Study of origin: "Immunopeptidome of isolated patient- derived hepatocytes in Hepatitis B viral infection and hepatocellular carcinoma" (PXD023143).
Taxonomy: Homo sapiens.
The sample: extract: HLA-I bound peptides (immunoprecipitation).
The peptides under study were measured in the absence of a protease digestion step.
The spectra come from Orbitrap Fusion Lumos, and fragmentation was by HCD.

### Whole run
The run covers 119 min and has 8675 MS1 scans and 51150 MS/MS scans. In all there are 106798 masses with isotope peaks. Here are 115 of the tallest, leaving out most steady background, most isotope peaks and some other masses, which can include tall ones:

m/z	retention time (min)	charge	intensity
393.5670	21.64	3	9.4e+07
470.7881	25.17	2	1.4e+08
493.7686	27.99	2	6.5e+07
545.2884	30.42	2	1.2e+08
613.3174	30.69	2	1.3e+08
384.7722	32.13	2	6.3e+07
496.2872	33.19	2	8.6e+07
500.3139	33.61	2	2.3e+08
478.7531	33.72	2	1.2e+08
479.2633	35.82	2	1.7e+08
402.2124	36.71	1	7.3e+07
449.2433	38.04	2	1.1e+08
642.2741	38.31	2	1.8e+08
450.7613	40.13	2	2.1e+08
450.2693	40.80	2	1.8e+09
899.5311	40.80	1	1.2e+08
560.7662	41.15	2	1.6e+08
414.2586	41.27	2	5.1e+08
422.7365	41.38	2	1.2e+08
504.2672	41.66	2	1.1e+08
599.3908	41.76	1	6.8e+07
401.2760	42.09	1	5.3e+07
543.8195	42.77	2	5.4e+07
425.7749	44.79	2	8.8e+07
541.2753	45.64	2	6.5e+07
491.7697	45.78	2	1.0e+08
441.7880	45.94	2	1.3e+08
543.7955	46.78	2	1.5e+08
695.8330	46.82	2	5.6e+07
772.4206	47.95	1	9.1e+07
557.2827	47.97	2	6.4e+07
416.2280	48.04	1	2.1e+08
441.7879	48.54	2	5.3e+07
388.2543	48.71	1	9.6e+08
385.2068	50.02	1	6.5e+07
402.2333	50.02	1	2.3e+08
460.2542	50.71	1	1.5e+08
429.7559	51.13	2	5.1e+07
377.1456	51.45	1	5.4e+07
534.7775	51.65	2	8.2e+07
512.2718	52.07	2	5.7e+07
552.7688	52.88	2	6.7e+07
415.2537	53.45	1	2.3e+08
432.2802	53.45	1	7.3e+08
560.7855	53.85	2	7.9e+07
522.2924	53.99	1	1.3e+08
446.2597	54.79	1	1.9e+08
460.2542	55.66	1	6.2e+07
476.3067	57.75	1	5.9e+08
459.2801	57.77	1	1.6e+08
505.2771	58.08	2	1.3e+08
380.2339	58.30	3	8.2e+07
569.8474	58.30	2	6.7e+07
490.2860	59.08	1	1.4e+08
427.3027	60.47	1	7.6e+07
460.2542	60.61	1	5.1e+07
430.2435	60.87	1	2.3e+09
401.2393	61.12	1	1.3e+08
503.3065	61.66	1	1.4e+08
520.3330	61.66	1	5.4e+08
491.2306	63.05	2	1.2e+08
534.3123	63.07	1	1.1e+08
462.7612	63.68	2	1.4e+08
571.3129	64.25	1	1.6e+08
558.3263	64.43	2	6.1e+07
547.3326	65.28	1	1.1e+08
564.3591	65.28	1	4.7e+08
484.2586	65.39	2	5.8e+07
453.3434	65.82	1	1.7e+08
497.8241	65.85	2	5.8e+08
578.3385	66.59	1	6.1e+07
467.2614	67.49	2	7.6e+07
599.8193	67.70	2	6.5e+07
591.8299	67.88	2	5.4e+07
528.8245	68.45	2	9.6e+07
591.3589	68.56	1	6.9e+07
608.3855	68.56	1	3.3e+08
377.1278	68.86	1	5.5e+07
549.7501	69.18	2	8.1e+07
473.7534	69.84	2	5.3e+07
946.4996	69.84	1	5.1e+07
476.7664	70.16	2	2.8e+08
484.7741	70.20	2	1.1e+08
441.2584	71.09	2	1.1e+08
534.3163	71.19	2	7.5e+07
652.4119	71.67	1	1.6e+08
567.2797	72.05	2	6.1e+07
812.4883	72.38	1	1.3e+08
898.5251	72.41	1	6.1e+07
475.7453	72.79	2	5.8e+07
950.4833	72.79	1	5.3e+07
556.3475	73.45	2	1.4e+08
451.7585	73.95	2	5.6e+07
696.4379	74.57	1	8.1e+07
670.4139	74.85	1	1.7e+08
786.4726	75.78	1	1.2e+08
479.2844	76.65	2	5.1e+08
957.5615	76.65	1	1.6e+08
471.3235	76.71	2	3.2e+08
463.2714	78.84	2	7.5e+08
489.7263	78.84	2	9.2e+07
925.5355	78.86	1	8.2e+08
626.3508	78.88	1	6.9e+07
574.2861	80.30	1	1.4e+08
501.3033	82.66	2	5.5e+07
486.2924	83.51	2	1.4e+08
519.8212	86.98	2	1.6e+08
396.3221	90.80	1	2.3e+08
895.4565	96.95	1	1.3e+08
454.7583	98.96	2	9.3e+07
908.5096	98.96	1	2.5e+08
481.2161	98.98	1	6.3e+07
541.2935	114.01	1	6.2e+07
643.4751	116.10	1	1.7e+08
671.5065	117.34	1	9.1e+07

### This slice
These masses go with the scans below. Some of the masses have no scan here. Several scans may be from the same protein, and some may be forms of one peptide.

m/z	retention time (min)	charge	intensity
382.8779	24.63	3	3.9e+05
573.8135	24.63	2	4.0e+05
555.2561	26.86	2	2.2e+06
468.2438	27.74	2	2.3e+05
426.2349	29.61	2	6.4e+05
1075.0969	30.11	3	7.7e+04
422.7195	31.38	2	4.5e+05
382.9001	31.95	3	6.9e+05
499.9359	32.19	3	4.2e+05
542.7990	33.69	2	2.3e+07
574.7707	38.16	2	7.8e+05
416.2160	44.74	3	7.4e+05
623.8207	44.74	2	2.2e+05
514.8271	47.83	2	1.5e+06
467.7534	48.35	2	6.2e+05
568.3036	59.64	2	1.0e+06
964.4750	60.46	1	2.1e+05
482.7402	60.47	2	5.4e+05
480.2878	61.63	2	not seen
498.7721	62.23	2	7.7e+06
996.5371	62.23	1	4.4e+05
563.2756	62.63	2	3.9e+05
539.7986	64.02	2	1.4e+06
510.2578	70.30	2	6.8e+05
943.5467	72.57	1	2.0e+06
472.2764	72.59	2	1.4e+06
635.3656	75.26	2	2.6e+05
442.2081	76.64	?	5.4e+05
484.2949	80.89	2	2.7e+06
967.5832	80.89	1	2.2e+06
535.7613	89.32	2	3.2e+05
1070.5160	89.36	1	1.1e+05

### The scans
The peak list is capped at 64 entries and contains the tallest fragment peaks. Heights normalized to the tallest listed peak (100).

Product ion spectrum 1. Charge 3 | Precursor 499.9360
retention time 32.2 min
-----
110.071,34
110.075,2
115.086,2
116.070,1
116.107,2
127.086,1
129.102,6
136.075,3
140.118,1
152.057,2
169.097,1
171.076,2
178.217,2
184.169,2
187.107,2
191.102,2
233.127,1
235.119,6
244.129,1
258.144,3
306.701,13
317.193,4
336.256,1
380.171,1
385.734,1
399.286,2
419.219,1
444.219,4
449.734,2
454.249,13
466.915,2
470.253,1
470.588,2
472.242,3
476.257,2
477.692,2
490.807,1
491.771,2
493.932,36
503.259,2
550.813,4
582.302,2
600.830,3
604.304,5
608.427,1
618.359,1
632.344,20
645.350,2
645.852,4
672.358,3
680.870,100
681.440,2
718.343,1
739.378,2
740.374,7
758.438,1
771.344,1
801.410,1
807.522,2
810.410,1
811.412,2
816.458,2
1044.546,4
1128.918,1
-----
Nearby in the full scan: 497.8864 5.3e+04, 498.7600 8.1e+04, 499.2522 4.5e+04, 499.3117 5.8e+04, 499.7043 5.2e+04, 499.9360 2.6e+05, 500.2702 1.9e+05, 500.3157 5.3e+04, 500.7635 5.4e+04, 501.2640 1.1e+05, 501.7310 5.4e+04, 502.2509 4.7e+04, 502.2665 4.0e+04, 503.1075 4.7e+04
ID: HPYQRIVTADRAA, probability 0.98
Source protein: KH domain-containing RNA-binding protein QKI (QKI, Q96PU8)
Marked peaks: 110.071 H immonium; 136.075 Y immonium; 235.119 b2; 317.193 y3; 380.171 b3-H2O; 444.219 int. TADR; 454.249 y12+++; 493.932 p-H2O+++; 503.259 y5; 550.813 y10++; 582.302 b10-H2O++; 604.304 y6; 632.344 y11++; 672.358 y12-NH3++; 680.870 y12++; 816.458 y8

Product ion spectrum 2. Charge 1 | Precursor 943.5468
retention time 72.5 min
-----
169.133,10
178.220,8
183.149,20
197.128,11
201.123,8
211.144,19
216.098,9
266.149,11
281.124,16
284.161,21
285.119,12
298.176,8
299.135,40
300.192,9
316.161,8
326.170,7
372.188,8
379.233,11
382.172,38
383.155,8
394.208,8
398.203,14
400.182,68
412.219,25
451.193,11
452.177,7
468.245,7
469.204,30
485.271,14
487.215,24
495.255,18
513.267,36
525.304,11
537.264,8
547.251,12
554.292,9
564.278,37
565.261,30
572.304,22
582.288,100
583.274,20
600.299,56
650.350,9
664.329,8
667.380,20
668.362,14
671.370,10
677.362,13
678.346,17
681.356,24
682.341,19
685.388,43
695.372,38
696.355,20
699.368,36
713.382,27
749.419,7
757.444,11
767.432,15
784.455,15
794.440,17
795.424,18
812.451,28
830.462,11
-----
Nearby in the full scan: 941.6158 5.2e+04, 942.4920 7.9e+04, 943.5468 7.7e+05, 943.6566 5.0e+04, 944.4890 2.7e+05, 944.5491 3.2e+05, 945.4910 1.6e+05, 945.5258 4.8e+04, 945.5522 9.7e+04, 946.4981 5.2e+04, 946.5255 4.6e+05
ID: LPSNTSLVI, probability 0.95
Source protein: Mini-chromosome maintenance complex-binding protein (MCMBP, Q9BTE3)
Marked peaks: 183.149 a2; 211.144 b2; 281.124 int. PSN-H2O; 298.176 b3; 299.135 int. PSN; 300.192 int. SLV; 394.208 b4-H2O; 400.182 int. PSNT; 412.219 b4; 485.271 a5; 487.215 int. PSNTS; 495.255 b5-H2O; 513.267 b5; 572.304 a6; 582.288 b6-H2O; 583.274 b6-NH3; 600.299 b6; 685.388 a7; 695.372 b7-H2O; 696.355 b7-NH3; 713.382 b7; 784.455 a8; 794.440 b8-H2O; 795.424 b8-NH3; 812.451 b8; 830.462 y8

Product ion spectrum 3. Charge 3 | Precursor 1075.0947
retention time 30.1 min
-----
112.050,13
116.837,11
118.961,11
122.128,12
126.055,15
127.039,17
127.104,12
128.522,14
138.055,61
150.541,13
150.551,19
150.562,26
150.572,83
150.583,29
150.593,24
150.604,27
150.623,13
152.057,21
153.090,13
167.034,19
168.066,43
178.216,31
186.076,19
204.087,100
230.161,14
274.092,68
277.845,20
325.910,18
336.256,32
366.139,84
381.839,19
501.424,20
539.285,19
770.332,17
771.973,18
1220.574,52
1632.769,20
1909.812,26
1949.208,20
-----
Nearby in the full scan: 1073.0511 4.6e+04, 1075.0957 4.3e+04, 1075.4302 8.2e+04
ID: no reliable match

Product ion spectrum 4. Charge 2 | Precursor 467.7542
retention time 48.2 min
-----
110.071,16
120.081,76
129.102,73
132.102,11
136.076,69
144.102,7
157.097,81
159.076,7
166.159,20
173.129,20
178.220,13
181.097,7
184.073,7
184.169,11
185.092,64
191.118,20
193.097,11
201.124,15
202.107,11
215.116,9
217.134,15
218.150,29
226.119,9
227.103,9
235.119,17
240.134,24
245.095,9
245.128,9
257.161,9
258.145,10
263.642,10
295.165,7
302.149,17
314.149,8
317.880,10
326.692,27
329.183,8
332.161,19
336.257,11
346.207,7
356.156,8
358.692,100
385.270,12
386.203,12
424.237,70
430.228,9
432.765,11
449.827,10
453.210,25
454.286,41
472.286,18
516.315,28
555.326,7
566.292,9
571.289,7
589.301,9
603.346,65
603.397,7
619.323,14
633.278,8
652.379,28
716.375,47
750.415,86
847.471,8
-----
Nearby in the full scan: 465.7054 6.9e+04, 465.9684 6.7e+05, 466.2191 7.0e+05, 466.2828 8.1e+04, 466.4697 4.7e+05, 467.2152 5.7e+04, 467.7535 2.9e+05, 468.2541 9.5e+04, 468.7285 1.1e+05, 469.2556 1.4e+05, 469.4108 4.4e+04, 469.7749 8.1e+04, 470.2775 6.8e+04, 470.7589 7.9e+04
ID: SPFSGLQKA, probability 0.99
Source protein: Mitogen-activated protein kinase-binding protein 1 (MAPKBP1, O60336)
Marked peaks: 120.081 F immonium; 157.097 a2; 185.092 b2; 201.124 y2-NH3; 217.134 int. PF-CO; 218.150 y2; 240.134 int. SGL-H2O; 245.128 int. PF; 257.161 int. QK; 258.145 int. SGL; 314.149 b3-H2O; 329.183 y3-NH3; 332.161 b3; 346.207 y3; 386.203 int. SGLQ; 424.237 y8++; 516.315 y5; 571.289 b6-H2O; 589.301 b6; 603.346 y6; 750.415 y7; 847.471 y8

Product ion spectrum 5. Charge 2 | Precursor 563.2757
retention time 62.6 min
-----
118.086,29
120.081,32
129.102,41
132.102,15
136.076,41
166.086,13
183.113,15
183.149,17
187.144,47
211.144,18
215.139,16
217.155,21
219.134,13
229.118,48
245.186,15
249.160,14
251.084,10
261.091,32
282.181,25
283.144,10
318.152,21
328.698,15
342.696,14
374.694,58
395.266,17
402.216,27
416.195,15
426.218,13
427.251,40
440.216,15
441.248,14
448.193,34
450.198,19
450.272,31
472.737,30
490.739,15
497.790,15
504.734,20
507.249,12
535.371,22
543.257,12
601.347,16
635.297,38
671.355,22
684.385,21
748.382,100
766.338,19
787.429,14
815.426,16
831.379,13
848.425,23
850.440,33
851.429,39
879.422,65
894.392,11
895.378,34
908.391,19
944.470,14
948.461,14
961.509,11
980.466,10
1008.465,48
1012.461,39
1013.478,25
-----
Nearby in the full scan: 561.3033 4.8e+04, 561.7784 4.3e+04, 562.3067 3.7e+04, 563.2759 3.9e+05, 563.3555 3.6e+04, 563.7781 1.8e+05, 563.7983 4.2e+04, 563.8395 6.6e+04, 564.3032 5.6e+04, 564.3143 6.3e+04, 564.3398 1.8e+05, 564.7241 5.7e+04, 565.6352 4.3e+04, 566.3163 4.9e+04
ID: IPRSFM(ox)MEV, probability 0.99
Source protein: E3 ubiquitin-protein ligase RBBP6 (RBBP6, Q7Z6E9)
Marked peaks: 118.086 y1; 120.081 F immonium; 183.149 a2; 211.144 b2; 229.118 y2-H2O; 374.694 b6++; 440.216 b7++; 504.734 b8++; 601.347 b5; 635.297 int. PRSFM(ox); 684.385 b6-CH4SO; 748.382 b6; 766.338 int. PRSFM(ox)M; 815.426 b7-CH4SO; 851.429 a7; 879.422 b7; 944.470 b8-CH4SO; 948.461 y8-CH4SO; 980.466 a8; 1008.465 b8; 1012.461 y8

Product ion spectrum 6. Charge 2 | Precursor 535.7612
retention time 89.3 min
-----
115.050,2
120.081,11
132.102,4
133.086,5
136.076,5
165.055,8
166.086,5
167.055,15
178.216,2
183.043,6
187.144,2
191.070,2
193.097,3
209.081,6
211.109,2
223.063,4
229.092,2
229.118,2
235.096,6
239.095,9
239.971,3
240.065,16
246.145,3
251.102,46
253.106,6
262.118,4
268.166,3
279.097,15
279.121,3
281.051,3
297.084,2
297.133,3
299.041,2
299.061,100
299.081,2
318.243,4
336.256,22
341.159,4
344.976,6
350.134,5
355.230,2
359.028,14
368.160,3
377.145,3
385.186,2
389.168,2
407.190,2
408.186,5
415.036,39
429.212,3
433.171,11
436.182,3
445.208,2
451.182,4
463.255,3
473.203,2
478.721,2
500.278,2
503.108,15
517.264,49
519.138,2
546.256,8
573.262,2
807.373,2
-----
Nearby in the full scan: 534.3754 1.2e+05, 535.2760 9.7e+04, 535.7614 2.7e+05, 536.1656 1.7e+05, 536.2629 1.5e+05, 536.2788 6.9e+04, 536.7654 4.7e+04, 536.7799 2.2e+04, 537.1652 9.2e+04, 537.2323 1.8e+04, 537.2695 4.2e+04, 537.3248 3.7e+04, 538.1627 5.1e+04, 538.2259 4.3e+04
ID: DYATIFNNL, probability 0.99
Source protein: ATP-binding cassette sub-family C member 5 (ABCC5, O15440)
Marked peaks: 120.081 F immonium; 132.102 y1; 136.076 Y immonium; 229.118 y2-NH3; 246.145 y2; 251.102 a2; 279.097 b2; 350.134 b3; 433.171 b4-H2O; 451.182 b4; 546.256 b5-H2O; 807.373 b7-H2O

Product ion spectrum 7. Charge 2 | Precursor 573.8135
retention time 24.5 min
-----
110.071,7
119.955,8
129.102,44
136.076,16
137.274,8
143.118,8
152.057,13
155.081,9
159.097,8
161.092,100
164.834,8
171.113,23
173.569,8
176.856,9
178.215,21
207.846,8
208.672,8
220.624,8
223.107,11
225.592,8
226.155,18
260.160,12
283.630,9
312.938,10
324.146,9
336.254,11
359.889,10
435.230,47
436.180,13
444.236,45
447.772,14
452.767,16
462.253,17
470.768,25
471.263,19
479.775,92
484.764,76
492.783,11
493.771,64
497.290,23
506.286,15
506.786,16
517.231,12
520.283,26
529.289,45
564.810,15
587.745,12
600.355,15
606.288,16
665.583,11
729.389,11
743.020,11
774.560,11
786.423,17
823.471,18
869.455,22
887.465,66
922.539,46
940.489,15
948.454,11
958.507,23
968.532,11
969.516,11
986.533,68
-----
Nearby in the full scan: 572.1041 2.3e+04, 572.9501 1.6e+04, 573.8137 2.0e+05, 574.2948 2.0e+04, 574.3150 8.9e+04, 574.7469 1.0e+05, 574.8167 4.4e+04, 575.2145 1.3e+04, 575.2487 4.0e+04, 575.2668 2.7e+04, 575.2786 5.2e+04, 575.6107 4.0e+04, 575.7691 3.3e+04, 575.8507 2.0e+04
ID: KPKVM(ox)EGTVAA, probability 0.99
Source protein: Tyrosine-protein kinase CSK (CSK, P41240)
Marked peaks: 143.118 int. VA-CO; 161.092 y2; 171.113 int. VA; 226.155 b2; 260.160 y3; 435.230 b8-H2O++; 444.236 b8++; 484.764 b9-H2O++; 493.771 b9++; 520.283 b10-H2O++; 529.289 b10++; 564.810 p-H2O++; 600.355 b5; 729.389 b6; 786.423 b7; 823.471 b8-CH4SO; 869.455 b8-H2O; 887.465 b8; 922.539 b9-CH4SO; 968.532 b9-H2O; 969.516 b9-NH3; 986.533 b9

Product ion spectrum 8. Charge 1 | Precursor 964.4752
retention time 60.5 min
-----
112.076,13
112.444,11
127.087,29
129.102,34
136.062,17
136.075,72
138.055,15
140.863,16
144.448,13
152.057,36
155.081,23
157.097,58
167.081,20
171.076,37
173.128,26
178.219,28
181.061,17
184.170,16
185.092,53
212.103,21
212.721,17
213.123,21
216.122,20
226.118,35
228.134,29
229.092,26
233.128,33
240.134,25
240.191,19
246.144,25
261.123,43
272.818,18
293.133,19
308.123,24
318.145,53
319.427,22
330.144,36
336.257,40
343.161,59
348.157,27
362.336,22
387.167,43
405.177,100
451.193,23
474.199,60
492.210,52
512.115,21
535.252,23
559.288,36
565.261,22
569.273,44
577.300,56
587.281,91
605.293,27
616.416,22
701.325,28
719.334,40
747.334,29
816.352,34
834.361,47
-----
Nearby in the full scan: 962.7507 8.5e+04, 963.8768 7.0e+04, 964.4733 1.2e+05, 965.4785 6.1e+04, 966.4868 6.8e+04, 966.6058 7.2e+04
ID: SPYGSLNNI, probability 0.99
Source protein: Zinc finger CCHC domain-containing protein 24 (ZCCHC24, Q8N2G6)
Marked peaks: 136.075 Y immonium; 157.097 a2; 185.092 b2; 228.134 y2-H2O; 246.144 y2; 308.123 int. YGS; 318.145 int. PYG; 348.157 b3; 387.167 b4-H2O; 405.177 b4; 474.199 b5-H2O; 492.210 b5; 577.300 a6; 587.281 b6-H2O; 605.293 b6; 701.325 b7-H2O; 719.334 b7; 816.352 b8-NH3

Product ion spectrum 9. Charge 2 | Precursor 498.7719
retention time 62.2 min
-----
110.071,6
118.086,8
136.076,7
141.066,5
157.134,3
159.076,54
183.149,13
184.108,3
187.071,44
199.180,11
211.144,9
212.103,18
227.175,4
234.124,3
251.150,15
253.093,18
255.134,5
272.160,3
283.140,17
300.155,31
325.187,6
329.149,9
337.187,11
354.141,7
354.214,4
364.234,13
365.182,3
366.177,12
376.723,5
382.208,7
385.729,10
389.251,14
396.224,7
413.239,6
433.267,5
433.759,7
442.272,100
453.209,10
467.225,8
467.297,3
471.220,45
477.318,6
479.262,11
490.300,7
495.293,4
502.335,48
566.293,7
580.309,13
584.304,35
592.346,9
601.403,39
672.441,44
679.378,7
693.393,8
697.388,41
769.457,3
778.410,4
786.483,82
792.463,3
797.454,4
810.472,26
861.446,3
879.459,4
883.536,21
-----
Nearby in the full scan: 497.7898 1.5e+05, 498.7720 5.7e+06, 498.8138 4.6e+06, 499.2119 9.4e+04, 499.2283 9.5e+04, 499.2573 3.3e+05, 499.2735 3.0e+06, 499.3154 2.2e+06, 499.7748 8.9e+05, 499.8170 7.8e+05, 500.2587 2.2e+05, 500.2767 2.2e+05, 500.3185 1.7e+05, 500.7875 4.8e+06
ID: DALLIHDTV, probability 0.99
Source protein: ATP-dependent RNA helicase DHX58 (DHX58, Q96C10)
Marked peaks: 110.071 H immonium; 118.086 y1; 159.076 a2; 187.071 b2; 272.160 a3; 300.155 b3; 354.141 int. HDT; 364.234 int. LIH; 366.177 int. IHD; 413.239 b4; 453.209 y4-H2O; 467.225 int. IHDT; 471.220 y4; 477.318 int. LLIH; 479.262 int. LIHD; 566.293 y5-H2O; 584.304 y5; 679.378 y6-H2O; 697.388 y6; 778.410 b7; 792.463 y7-H2O; 810.472 y7; 861.446 b8-H2O; 879.459 b8
Another precursor seems to contribute: LPNAVITRI [z=2] - 211.144 b2; 325.187 b3; 389.251 y3; 396.224 b4; 495.293 b5; 502.335 y4; 601.403 y5; 672.441 y6; 786.483 y7; 883.536 y8

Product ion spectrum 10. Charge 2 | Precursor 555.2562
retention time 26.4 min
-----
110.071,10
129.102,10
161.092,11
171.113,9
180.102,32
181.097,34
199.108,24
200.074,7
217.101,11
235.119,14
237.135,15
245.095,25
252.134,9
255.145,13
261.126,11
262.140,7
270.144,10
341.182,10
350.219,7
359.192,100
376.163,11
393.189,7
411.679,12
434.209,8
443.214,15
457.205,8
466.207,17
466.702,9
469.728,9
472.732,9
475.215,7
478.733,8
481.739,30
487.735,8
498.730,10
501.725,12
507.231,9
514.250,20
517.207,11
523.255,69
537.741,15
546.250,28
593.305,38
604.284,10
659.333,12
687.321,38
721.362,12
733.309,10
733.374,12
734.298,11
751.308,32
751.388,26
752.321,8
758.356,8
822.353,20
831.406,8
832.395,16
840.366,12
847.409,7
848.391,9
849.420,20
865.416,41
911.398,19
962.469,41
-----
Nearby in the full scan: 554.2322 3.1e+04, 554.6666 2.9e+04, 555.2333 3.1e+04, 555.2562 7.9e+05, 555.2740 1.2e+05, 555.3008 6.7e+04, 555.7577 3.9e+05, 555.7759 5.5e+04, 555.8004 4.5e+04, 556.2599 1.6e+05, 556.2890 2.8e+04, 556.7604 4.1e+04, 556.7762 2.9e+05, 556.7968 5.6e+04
ID: M(ox)PNGTPHPTAA, probability 0.99
Source protein: KH domain-containing RNA-binding protein QKI (QKI, Q96PU8)
Marked peaks: 110.071 H immonium; 161.092 y2; 171.113 int. TP-CO; 181.097 b2-CH4SO; 199.108 int. TP; 217.101 a2; 235.119 int. PH; 245.095 b2; 252.134 int. PTA-H2O; 262.140 y3; 270.144 int. PTA; 341.182 y4-H2O; 359.192 y4; 376.163 b7++; 393.189 int. GTPH; 466.207 b9-H2O++; 466.702 b9-NH3++; 472.732 y10-H2O++; 475.215 b9++; 481.739 y10++; 501.725 b10-H2O++; 517.207 b5; 523.255 p-CH4SO++; 546.250 p-H2O++; 593.305 y6; 604.284 int. PNGTPH; 687.321 b7-CH4SO; 733.309 b7-H2O; 734.298 b7-NH3; 847.409 y9-H2O; 848.391 y9-NH3; 865.416 y9; 962.469 y10

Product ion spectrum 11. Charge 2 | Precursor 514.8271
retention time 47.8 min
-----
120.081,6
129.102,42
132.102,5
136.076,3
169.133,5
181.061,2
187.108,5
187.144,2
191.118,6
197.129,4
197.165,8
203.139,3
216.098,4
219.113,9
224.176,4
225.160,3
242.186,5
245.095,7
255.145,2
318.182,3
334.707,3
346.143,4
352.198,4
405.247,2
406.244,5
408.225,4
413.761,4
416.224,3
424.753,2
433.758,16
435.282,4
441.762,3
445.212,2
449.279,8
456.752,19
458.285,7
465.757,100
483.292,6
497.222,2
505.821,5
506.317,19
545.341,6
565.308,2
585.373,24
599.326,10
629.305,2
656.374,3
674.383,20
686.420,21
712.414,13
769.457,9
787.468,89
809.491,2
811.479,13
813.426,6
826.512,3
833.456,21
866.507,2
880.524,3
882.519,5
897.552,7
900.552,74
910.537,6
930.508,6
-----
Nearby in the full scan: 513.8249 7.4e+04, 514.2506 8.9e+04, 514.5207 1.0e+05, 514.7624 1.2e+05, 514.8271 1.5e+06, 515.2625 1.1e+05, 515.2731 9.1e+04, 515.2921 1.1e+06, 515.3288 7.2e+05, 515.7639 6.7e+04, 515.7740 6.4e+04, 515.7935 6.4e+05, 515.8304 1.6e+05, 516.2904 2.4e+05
ID: KLLERVSAI, probability 0.99
Source protein: Negative elongation factor B (NELFB, Q8WX92)
Marked peaks: 132.102 y1; 203.139 y2; 224.176 b2-H2O; 225.160 b2-NH3; 242.186 b2; 405.247 b7-NH3++; 413.761 b7++; 449.279 b8++; 505.821 p-H2O++; 506.317 p-NH3++; 545.341 y5; 656.374 y6-H2O; 674.383 y6; 769.457 y7-H2O; 787.468 y7; 809.491 b7-NH3; 826.512 b7; 880.524 b8-NH3; 897.552 b8; 900.552 y8
Another precursor seems to contribute: VPM(ox)TPLRTV [z=2] - 197.129 b2; 445.212 b4; 585.373 y5; 686.420 y6; 833.456 y7; 930.508 y8

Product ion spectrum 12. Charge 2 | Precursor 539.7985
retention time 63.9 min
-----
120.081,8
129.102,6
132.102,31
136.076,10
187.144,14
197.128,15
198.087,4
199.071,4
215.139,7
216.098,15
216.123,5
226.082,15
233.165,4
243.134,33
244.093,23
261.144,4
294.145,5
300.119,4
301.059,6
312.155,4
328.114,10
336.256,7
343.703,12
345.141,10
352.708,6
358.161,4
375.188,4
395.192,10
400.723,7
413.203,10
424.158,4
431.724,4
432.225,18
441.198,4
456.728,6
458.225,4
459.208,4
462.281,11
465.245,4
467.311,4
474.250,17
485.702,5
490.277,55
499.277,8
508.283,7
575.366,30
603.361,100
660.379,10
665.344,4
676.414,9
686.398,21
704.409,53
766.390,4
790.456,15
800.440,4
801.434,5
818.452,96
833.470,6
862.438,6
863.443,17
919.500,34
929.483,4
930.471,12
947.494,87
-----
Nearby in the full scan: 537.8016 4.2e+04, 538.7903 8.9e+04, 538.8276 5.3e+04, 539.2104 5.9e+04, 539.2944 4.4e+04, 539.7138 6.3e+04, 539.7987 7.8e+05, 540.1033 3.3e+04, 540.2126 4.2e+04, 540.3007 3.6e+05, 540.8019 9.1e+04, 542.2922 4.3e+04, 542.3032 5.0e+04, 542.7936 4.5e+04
ID: RYGLLTNEI, probability 0.99
Source protein: ATP-dependent RNA helicase DHX58 (DHX58, Q96C10)
Marked peaks: 132.102 y1; 136.076 Y immonium; 187.144 int. LT-CO; 197.128 int. LT-H2O; 198.087 int. TN-H2O; 215.139 int. LT; 216.098 int. TN; 226.082 int. NE-H2O; 243.134 y2-H2O; 244.093 int. NE; 261.144 y2; 343.703 b6-H2O++; 345.141 int. TNE; 352.708 b6++; 358.161 y3-NH3; 375.188 y3; 400.723 b7-H2O++; 458.225 y4-H2O; 459.208 y4-NH3; 462.281 a4; 465.245 b8-H2O++; 474.250 b8++; 490.277 b4; 575.366 a5; 603.361 b5; 676.414 a6; 686.398 b6-H2O; 704.409 b6; 790.456 a7; 800.440 b7-H2O; 818.452 b7; 919.500 a8; 929.483 b8-H2O; 930.471 b8-NH3; 947.494 b8

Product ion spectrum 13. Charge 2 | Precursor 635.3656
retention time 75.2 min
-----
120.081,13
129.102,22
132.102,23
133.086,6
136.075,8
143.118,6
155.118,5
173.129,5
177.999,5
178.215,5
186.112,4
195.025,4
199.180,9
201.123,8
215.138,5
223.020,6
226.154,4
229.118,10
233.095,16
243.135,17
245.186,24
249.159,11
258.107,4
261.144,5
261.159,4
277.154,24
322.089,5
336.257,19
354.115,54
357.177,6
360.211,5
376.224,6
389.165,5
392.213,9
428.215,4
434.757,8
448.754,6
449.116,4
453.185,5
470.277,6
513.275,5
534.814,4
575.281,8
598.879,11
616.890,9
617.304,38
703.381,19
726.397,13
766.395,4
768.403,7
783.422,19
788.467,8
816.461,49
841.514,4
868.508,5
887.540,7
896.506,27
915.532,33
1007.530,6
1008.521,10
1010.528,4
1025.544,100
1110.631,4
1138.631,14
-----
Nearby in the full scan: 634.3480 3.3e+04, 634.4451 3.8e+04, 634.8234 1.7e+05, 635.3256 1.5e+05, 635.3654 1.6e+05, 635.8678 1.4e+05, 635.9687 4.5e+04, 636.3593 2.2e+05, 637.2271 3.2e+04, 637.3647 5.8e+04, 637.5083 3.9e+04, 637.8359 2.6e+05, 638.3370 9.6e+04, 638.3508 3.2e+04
ID: KPMLQQGIELL, probability 0.99
Source protein: ER membrane protein complex subunit 3 (EMC3, Q9P0I2)
Marked peaks: 132.102 y1; 226.154 b2; 245.186 y2; 392.213 b7++; 428.215 int. QGIE; 448.754 b8++; 470.277 b4; 513.275 b9++; 726.397 b6; 766.395 b7-NH3; 783.422 b7; 868.508 a8; 896.506 b8; 1007.530 b9-H2O; 1008.521 b9-NH3; 1025.544 b9; 1110.631 a10; 1138.631 b10

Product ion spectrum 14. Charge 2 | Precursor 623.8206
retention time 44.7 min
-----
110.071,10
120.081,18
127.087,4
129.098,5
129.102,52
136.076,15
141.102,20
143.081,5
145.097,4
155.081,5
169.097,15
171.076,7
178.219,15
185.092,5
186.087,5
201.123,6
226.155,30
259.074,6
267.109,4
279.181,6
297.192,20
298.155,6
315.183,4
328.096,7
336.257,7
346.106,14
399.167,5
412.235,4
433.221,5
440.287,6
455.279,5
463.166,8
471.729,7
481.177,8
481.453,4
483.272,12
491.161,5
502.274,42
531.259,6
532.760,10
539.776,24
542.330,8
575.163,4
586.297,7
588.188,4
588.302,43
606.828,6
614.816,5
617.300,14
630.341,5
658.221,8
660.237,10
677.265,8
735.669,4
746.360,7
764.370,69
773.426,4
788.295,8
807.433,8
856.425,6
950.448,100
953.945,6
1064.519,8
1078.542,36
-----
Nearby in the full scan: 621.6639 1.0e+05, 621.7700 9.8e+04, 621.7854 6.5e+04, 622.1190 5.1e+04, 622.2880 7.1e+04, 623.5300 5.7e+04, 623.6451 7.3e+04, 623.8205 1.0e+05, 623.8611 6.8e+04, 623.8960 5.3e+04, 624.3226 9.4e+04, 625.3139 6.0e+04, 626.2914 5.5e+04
ID: APKWFDGQRAA, probability 0.99
Source protein: Putative neutrophil cytosol factor 1B (NCF1B, A6NI72) (or a close relative)
Marked peaks: 120.081 F immonium; 141.102 a2; 143.081 y2-H2O; 169.097 b2; 186.087 int. GQ; 226.155 int. PK; 279.181 b3-H2O; 297.192 b3; 315.183 int. KW; 412.235 int. PKW; 455.279 a4; 483.272 b4; 502.274 y5; 531.259 y9-NH3++; 539.776 y9++; 588.302 y10++; 614.816 p-H2O++; 617.300 y6; 630.341 b5; 746.360 y7-H2O; 764.370 y7; 950.448 y8; 1078.542 y9

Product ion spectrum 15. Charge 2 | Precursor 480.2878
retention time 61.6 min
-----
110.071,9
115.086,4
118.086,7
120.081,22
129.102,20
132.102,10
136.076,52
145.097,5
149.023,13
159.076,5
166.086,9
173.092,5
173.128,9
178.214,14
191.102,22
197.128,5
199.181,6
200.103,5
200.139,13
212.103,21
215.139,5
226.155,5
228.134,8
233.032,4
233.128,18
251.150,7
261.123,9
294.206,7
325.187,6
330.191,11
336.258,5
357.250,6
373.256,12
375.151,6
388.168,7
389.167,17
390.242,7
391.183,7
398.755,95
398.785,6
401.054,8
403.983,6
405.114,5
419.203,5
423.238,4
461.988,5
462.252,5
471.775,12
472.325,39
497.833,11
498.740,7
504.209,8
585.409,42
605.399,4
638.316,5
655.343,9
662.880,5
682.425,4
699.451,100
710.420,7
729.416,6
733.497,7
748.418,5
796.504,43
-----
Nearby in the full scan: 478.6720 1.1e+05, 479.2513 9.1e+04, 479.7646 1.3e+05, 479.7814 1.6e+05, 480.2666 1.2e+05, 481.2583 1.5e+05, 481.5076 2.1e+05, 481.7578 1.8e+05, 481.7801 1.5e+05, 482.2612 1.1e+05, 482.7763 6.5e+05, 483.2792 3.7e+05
ID: YPNIVRVV, probability 0.98
Source protein: Pyruvate kinase PKLR (PKLR, P30613)
Marked peaks: 118.086 y1; 136.076 Y immonium; 200.139 int. NI-CO; 212.103 int. PN; 228.134 int. NI; 233.128 a2; 261.123 b2; 325.187 int. PNI; 373.256 y3; 390.242 y7-NH3++; 398.755 y7++; 471.775 p-NH3++; 472.325 y4; 585.409 y5; 682.425 y6-NH3; 699.451 y6; 796.504 y7

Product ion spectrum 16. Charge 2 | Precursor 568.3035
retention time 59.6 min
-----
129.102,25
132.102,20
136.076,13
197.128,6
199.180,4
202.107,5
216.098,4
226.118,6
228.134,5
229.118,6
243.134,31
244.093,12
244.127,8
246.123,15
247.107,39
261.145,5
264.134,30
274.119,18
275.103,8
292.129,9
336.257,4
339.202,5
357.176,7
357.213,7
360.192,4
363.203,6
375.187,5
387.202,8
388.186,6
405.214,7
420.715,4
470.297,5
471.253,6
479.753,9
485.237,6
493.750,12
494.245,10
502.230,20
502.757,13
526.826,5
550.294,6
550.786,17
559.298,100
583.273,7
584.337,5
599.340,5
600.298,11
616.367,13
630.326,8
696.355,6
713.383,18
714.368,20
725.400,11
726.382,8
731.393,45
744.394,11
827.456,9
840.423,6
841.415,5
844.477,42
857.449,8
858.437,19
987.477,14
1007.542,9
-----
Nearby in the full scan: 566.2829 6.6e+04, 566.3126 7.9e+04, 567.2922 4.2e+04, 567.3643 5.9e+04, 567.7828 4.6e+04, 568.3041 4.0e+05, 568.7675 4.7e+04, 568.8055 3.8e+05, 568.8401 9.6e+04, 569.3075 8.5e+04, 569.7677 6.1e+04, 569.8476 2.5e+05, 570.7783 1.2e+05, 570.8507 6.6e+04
ID: QYIDKLNEL, probability 0.99
Source protein: Girdin (CCDC88A, Q3V6T2)
Marked peaks: 132.102 y1; 136.076 Y immonium; 216.098 int. NE-CO; 228.134 int. LN; 229.118 int. ID; 243.134 y2-H2O; 244.093 int. NE; 244.127 int. DK; 261.145 y2; 264.134 a2; 274.119 b2-H2O; 275.103 b2-NH3; 292.129 b2; 357.176 y3-H2O; 357.213 int. IDK; 375.187 y3; 387.202 b3-H2O; 388.186 b3-NH3; 405.214 b3; 470.297 int. IDKL; 471.253 int. DKLN; 493.750 b8-H2O++; 494.245 b8-NH3++; 502.230 b4-H2O; 502.757 b8++; 559.298 p-H2O++; 599.340 y5-NH3; 616.367 y5; 630.326 b5-H2O; 713.383 y6-H2O; 714.368 y6-NH3; 731.393 y6; 744.394 b6-NH3; 827.456 y7-NH3; 844.477 y7; 857.449 b7-H2O; 858.437 b7-NH3; 987.477 b8-NH3; 1007.542 y8

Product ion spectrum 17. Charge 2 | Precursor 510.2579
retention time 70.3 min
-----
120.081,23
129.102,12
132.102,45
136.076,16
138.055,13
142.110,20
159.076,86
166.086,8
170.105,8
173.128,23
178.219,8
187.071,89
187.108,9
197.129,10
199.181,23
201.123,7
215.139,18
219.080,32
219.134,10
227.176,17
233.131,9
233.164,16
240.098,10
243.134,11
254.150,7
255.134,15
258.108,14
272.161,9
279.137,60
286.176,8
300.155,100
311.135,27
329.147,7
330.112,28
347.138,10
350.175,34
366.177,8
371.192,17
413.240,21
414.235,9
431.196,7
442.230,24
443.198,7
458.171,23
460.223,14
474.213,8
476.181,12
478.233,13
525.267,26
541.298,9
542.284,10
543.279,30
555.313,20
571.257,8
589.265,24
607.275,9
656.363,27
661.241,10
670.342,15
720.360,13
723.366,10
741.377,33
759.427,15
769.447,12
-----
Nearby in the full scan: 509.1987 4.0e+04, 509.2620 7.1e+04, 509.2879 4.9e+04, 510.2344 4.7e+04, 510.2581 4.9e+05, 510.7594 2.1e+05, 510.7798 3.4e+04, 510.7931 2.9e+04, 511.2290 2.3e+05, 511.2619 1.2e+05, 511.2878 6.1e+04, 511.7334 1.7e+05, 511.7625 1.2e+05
ID: DALLEQAM(ox)I, probability 0.99
Source protein: Mediator of RNA polymerase II transcription subunit 24 (MED24, O75448)
Marked peaks: 132.102 y1; 159.076 a2; 187.071 b2; 199.181 int. LL-CO; 215.139 y2-CH4SO; 219.080 int. AM(ox); 227.176 int. LL; 240.098 int. EQ-H2O; 243.134 int. LE; 258.108 int. EQ; 272.161 a3; 279.137 y2; 286.176 y3-CH4SO; 300.155 b3; 311.135 int. EQA-H2O; 329.147 int. EQA; 347.138 int. QAM(ox); 350.175 y3; 371.192 int. LEQ; 413.240 b4; 414.235 y4-CH4SO; 442.230 int. LEQA; 460.223 y4-H2O; 476.181 int. EQAM(ox); 478.233 y4; 542.284 b5; 543.279 y5-CH4SO; 589.265 y5-H2O; 607.275 y5; 656.363 y6-CH4SO; 670.342 b6; 720.360 y6; 723.366 b7-H2O; 741.377 b7; 769.447 y7-CH4SO

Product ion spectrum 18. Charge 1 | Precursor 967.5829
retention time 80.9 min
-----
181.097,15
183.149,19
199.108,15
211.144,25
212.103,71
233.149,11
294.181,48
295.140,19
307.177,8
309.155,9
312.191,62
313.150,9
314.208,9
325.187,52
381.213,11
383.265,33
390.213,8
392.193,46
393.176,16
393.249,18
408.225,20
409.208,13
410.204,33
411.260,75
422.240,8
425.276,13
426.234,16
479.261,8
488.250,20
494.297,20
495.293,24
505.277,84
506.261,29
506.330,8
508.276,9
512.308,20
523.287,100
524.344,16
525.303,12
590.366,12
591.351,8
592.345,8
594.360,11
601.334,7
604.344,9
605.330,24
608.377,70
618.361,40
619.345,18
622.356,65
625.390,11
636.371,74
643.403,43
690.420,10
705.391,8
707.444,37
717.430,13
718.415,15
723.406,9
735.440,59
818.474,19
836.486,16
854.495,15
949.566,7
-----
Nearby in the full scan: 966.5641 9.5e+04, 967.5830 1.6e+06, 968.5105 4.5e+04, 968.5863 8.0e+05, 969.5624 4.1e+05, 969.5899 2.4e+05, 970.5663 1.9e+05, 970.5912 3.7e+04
ID: LPNPTLVTI, probability 0.99
Source protein: UPF0489 protein C5orf22 (C5orf22, Q49AR2)
Marked peaks: 181.097 int. PT-H2O; 183.149 a2; 199.108 int. PT; 211.144 b2; 212.103 int. PN; 233.149 y2; 294.181 int. PTL-H2O; 295.140 int. NPT-H2O; 309.155 int. PNP; 312.191 int. PTL; 313.150 int. NPT; 314.208 y3-H2O; 325.187 b3; 410.204 int. PNPT; 411.260 int. PTLV; 422.240 b4; 426.234 int. NPTL; 495.293 a5; 505.277 b5-H2O; 506.261 b5-NH3; 512.308 int. PTLVT; 523.287 b5; 608.377 a6; 618.361 b6-H2O; 619.345 b6-NH3; 622.356 int. PNPTLV; 625.390 y6-H2O; 636.371 b6; 643.403 y6; 707.444 a7; 717.430 b7-H2O; 718.415 b7-NH3; 735.440 b7; 818.474 b8-H2O; 836.486 b8; 854.495 y8; 949.566 p-H2O

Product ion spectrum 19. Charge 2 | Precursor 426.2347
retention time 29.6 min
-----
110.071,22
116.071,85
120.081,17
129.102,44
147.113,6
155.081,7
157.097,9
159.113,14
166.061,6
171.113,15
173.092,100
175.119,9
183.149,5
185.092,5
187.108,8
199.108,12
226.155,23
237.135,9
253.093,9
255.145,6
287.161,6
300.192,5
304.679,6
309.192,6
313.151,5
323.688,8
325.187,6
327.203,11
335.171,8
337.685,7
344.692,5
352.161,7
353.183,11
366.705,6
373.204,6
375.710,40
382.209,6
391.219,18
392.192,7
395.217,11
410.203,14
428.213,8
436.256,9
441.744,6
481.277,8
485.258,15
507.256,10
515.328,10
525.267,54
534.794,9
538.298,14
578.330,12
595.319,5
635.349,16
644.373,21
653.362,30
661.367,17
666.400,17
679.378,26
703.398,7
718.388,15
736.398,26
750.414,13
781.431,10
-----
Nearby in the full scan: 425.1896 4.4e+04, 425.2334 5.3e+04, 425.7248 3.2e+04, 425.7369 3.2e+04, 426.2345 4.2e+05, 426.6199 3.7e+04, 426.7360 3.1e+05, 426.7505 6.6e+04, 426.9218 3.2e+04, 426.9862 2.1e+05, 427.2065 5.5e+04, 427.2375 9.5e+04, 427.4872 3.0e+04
ID: TPKPPGTGP, probability 0.99
Source protein: ATP-dependent DNA helicase Q4 (RECQL4, O94761)
Marked peaks: 116.071 y1; 155.081 y2-H2O; 171.113 a2; 173.092 y2; 199.108 b2; 226.155 int. PK; 309.192 b3-H2O; 313.151 y4-H2O; 327.203 b3; 353.183 int. PPGT; 366.705 y8-H2O++; 375.710 y8++; 410.203 y5-H2O; 428.213 y5; 507.256 y6-H2O; 525.267 y6; 578.330 b6; 635.349 y7-H2O; 653.362 y7; 661.367 b7-H2O; 679.378 b7; 718.388 b8-H2O; 736.398 b8; 750.414 y8

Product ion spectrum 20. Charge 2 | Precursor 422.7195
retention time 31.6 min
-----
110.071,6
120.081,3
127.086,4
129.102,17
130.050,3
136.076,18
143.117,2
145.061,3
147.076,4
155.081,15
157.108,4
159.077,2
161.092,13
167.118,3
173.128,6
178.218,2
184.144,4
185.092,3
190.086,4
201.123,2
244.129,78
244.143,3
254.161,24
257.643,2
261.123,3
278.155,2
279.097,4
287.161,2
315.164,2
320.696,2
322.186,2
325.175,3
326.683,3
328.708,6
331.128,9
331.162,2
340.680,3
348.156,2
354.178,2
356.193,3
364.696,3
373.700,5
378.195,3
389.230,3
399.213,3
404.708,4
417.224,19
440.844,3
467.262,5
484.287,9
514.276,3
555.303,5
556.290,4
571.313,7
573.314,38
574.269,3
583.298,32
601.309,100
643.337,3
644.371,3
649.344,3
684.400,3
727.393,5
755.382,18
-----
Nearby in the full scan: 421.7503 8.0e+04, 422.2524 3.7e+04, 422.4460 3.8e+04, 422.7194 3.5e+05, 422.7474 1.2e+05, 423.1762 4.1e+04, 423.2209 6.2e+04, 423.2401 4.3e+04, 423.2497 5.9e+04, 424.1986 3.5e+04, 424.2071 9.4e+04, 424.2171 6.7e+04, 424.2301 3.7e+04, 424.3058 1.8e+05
ID: RPYPSPGA, probability 0.99
Source protein: Polyglutamine-binding protein 1 (PQBP1, O60828)
Marked peaks: 127.086 int. PG-CO; 136.076 Y immonium; 147.076 y2; 155.081 int. PG; 185.092 int. PS; 244.129 y3; 254.161 b2; 257.643 b4++; 261.123 int. PY; 331.162 y4; 340.680 b6-H2O++; 348.156 int. YPS; 378.195 b7++; 389.230 a3; 399.213 b3-H2O; 417.224 b3; 514.276 b4; 573.314 a5; 583.298 b5-H2O; 601.309 b5; 727.393 a7; 755.382 b7

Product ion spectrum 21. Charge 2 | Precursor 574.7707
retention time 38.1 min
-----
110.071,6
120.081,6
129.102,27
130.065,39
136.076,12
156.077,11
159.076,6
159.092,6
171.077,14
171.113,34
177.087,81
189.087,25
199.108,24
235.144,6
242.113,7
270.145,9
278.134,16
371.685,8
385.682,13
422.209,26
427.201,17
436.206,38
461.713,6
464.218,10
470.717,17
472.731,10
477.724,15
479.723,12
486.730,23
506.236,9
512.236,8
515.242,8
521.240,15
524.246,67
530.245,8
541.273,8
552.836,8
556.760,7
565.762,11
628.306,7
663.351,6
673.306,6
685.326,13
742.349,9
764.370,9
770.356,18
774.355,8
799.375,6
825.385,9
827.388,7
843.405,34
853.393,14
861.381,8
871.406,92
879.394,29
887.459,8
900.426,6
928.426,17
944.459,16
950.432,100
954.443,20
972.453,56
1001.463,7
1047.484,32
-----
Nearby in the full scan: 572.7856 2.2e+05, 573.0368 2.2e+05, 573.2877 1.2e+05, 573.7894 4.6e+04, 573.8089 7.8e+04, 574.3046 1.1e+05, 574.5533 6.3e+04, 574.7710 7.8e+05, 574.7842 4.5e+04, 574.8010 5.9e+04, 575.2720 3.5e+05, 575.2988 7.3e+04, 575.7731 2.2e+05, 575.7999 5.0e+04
ID: TPADRSGWTSA, probability 0.99
Source protein: Protein SCAF11 (SCAF11, Q99590)
Marked peaks: 159.076 y2-H2O; 159.092 W immonium; 171.077 int. TS-H2O; 171.113 a2; 177.087 y2; 189.087 int. TS; 199.108 b2; 270.145 b3; 278.134 y3; 427.201 b8-H2O++; 436.206 b8++; 464.218 y4; 477.724 b9-H2O++; 486.730 b9++; 515.242 y10-H2O++; 521.240 y5; 524.246 y10++; 530.245 b10++; 541.273 b5; 565.762 p-H2O++; 628.306 b6; 685.326 b7; 764.370 y7; 843.405 a8; 853.393 b8-H2O; 861.381 y8-H2O; 871.406 b8; 879.394 y8; 944.459 a9; 950.432 y9; 954.443 b9-H2O; 972.453 b9; 1047.484 y10

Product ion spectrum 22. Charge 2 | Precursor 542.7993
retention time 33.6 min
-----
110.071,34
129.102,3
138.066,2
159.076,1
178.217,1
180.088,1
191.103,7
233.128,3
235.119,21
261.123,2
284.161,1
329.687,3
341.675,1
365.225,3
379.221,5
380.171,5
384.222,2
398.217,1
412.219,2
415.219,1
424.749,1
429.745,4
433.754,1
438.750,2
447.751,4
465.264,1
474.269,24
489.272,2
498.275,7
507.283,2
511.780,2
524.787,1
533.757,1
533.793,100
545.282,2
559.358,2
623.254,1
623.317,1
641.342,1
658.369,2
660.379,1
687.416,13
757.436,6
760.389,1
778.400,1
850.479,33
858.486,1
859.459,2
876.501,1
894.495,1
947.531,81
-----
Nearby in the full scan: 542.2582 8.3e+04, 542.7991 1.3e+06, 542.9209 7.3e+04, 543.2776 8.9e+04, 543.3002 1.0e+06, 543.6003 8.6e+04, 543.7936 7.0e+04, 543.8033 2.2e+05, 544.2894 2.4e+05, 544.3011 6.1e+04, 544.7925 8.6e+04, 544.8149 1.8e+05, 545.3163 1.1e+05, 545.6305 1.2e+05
Compared with scan 1, this peptide measures about 413.20 Da lighter. Recurring here: that scan's b2. Shifted by that mass, divided by the ion's charge: scan 1's y6 to 191.103 (y2 here), y12++ to 474.269 (y8++ here).
ID: HPYQRIVTA, probability 0.99
Source protein: KH domain-containing RNA-binding protein QKI (QKI, Q96PU8)
Marked peaks: 110.071 H immonium; 191.103 y2; 233.128 int. PY-CO; 235.119 b2; 261.123 int. PY; 341.675 b5++; 380.171 b3-H2O; 398.217 b6++; 438.750 b7-H2O++; 447.751 b7++; 465.264 y8-H2O++; 474.269 y8++; 489.272 b8-H2O++; 498.275 b8++; 533.793 p-H2O++; 545.282 int. PYQR; 559.358 y5; 658.369 int. PYQRI; 687.416 y6; 757.436 int. PYQRIV; 778.400 b6-NH3; 850.479 y7; 894.495 b7; 947.531 y8

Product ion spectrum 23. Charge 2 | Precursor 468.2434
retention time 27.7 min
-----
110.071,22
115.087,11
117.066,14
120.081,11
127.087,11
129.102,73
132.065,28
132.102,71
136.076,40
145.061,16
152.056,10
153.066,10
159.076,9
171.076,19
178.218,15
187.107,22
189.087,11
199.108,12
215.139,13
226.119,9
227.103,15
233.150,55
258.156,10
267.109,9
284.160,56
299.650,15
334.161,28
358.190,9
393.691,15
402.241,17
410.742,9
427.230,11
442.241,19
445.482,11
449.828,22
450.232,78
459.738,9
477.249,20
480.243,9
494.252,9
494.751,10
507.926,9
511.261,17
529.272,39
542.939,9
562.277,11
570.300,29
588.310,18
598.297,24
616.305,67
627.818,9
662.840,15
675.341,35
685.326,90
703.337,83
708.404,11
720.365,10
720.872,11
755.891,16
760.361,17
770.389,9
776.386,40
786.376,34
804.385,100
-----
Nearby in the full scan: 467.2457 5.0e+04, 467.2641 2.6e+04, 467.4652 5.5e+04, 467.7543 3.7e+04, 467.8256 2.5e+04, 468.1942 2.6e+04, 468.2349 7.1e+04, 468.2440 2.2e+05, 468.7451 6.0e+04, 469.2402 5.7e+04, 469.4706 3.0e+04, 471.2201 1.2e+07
ID: RTPSSSSTL, probability 0.99
Source protein: E3 ubiquitin-protein ligase TRAF7 (TRAF7, Q6Q0C0)
Marked peaks: 132.102 y1; 171.076 int. ST-H2O; 189.087 int. ST; 199.108 int. TP; 215.139 y2-H2O; 233.150 y2; 258.156 b2; 299.650 b6-H2O++; 393.691 b8-H2O++; 442.241 b4; 511.261 b5-H2O; 529.272 b5; 588.310 a6; 598.297 b6-H2O; 616.305 b6; 675.341 a7; 685.326 b7-H2O; 703.337 b7; 776.386 a8; 786.376 b8-H2O; 804.385 b8

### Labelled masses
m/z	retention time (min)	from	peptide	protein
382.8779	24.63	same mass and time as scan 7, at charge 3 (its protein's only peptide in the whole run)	KPKVM(ox)EGTVAA	CSK (rests on one peptide)
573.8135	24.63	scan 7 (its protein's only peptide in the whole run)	KPKVM(ox)EGTVAA	CSK (rests on one peptide)
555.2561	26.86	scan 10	M(ox)PNGTPHPTAA	QKI
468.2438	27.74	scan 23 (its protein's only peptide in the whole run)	RTPSSSSTL	TRAF7 (rests on one peptide)
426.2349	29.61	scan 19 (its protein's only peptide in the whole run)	TPKPPGTGP	RECQL4 (rests on one peptide)
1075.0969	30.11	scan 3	no label	-
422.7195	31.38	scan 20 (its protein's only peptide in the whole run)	RPYPSPGA	PQBP1 (rests on one peptide)
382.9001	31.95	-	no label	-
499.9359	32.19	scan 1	HPYQRIVTADRAA	QKI
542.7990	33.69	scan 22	HPYQRIVTA	QKI
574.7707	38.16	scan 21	TPADRSGWTSA	SCAF11
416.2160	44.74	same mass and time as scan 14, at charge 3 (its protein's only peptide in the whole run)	APKWFDGQRAA	NCF1B (or a close relative) (rests on one peptide)
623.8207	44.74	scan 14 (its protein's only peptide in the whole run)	APKWFDGQRAA	NCF1B (or a close relative) (rests on one peptide)
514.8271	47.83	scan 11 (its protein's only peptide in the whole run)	KLLERVSAI	NELFB (rests on one peptide)
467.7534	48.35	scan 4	SPFSGLQKA	MAPKBP1
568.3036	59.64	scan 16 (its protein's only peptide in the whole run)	QYIDKLNEL	CCDC88A (rests on one peptide)
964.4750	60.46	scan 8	SPYGSLNNI	ZCCHC24
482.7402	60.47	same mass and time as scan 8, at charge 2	SPYGSLNNI	ZCCHC24
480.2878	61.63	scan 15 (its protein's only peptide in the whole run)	YPNIVRVV	PKLR (rests on one peptide)
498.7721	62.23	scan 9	DALLIHDTV	DHX58
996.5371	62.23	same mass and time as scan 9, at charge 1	DALLIHDTV	DHX58
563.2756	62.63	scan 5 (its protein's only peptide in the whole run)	IPRSFM(ox)MEV	RBBP6 (rests on one peptide)
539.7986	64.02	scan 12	RYGLLTNEI	DHX58
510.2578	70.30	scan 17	DALLEQAM(ox)I	MED24
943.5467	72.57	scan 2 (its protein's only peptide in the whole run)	LPSNTSLVI	MCMBP (rests on one peptide)
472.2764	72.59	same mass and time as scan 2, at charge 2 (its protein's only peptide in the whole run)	LPSNTSLVI	MCMBP (rests on one peptide)
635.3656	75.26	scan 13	KPMLQQGIELL	EMC3
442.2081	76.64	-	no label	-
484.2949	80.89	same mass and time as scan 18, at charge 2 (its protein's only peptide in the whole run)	LPNPTLVTI	C5orf22 (rests on one peptide)
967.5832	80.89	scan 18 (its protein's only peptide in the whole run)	LPNPTLVTI	C5orf22 (rests on one peptide)
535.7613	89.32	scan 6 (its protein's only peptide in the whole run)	DYATIFNNL	ABCC5 (rests on one peptide)
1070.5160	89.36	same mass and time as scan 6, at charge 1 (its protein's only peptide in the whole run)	DYATIFNNL	ABCC5 (rests on one peptide)

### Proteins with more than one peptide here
- Scans 1, 10 and 22: 3 peptides of KH domain-containing RNA-binding protein QKI (QKI, Q96PU8). These scans cover residues 263-273 and 326-338 of its 341 residues.
- Scans 9 and 12: 2 peptides of ATP-dependent RNA helicase DHX58 (DHX58, Q96C10). These scans cover residues 289-297 and 455-463 of its 678 residues.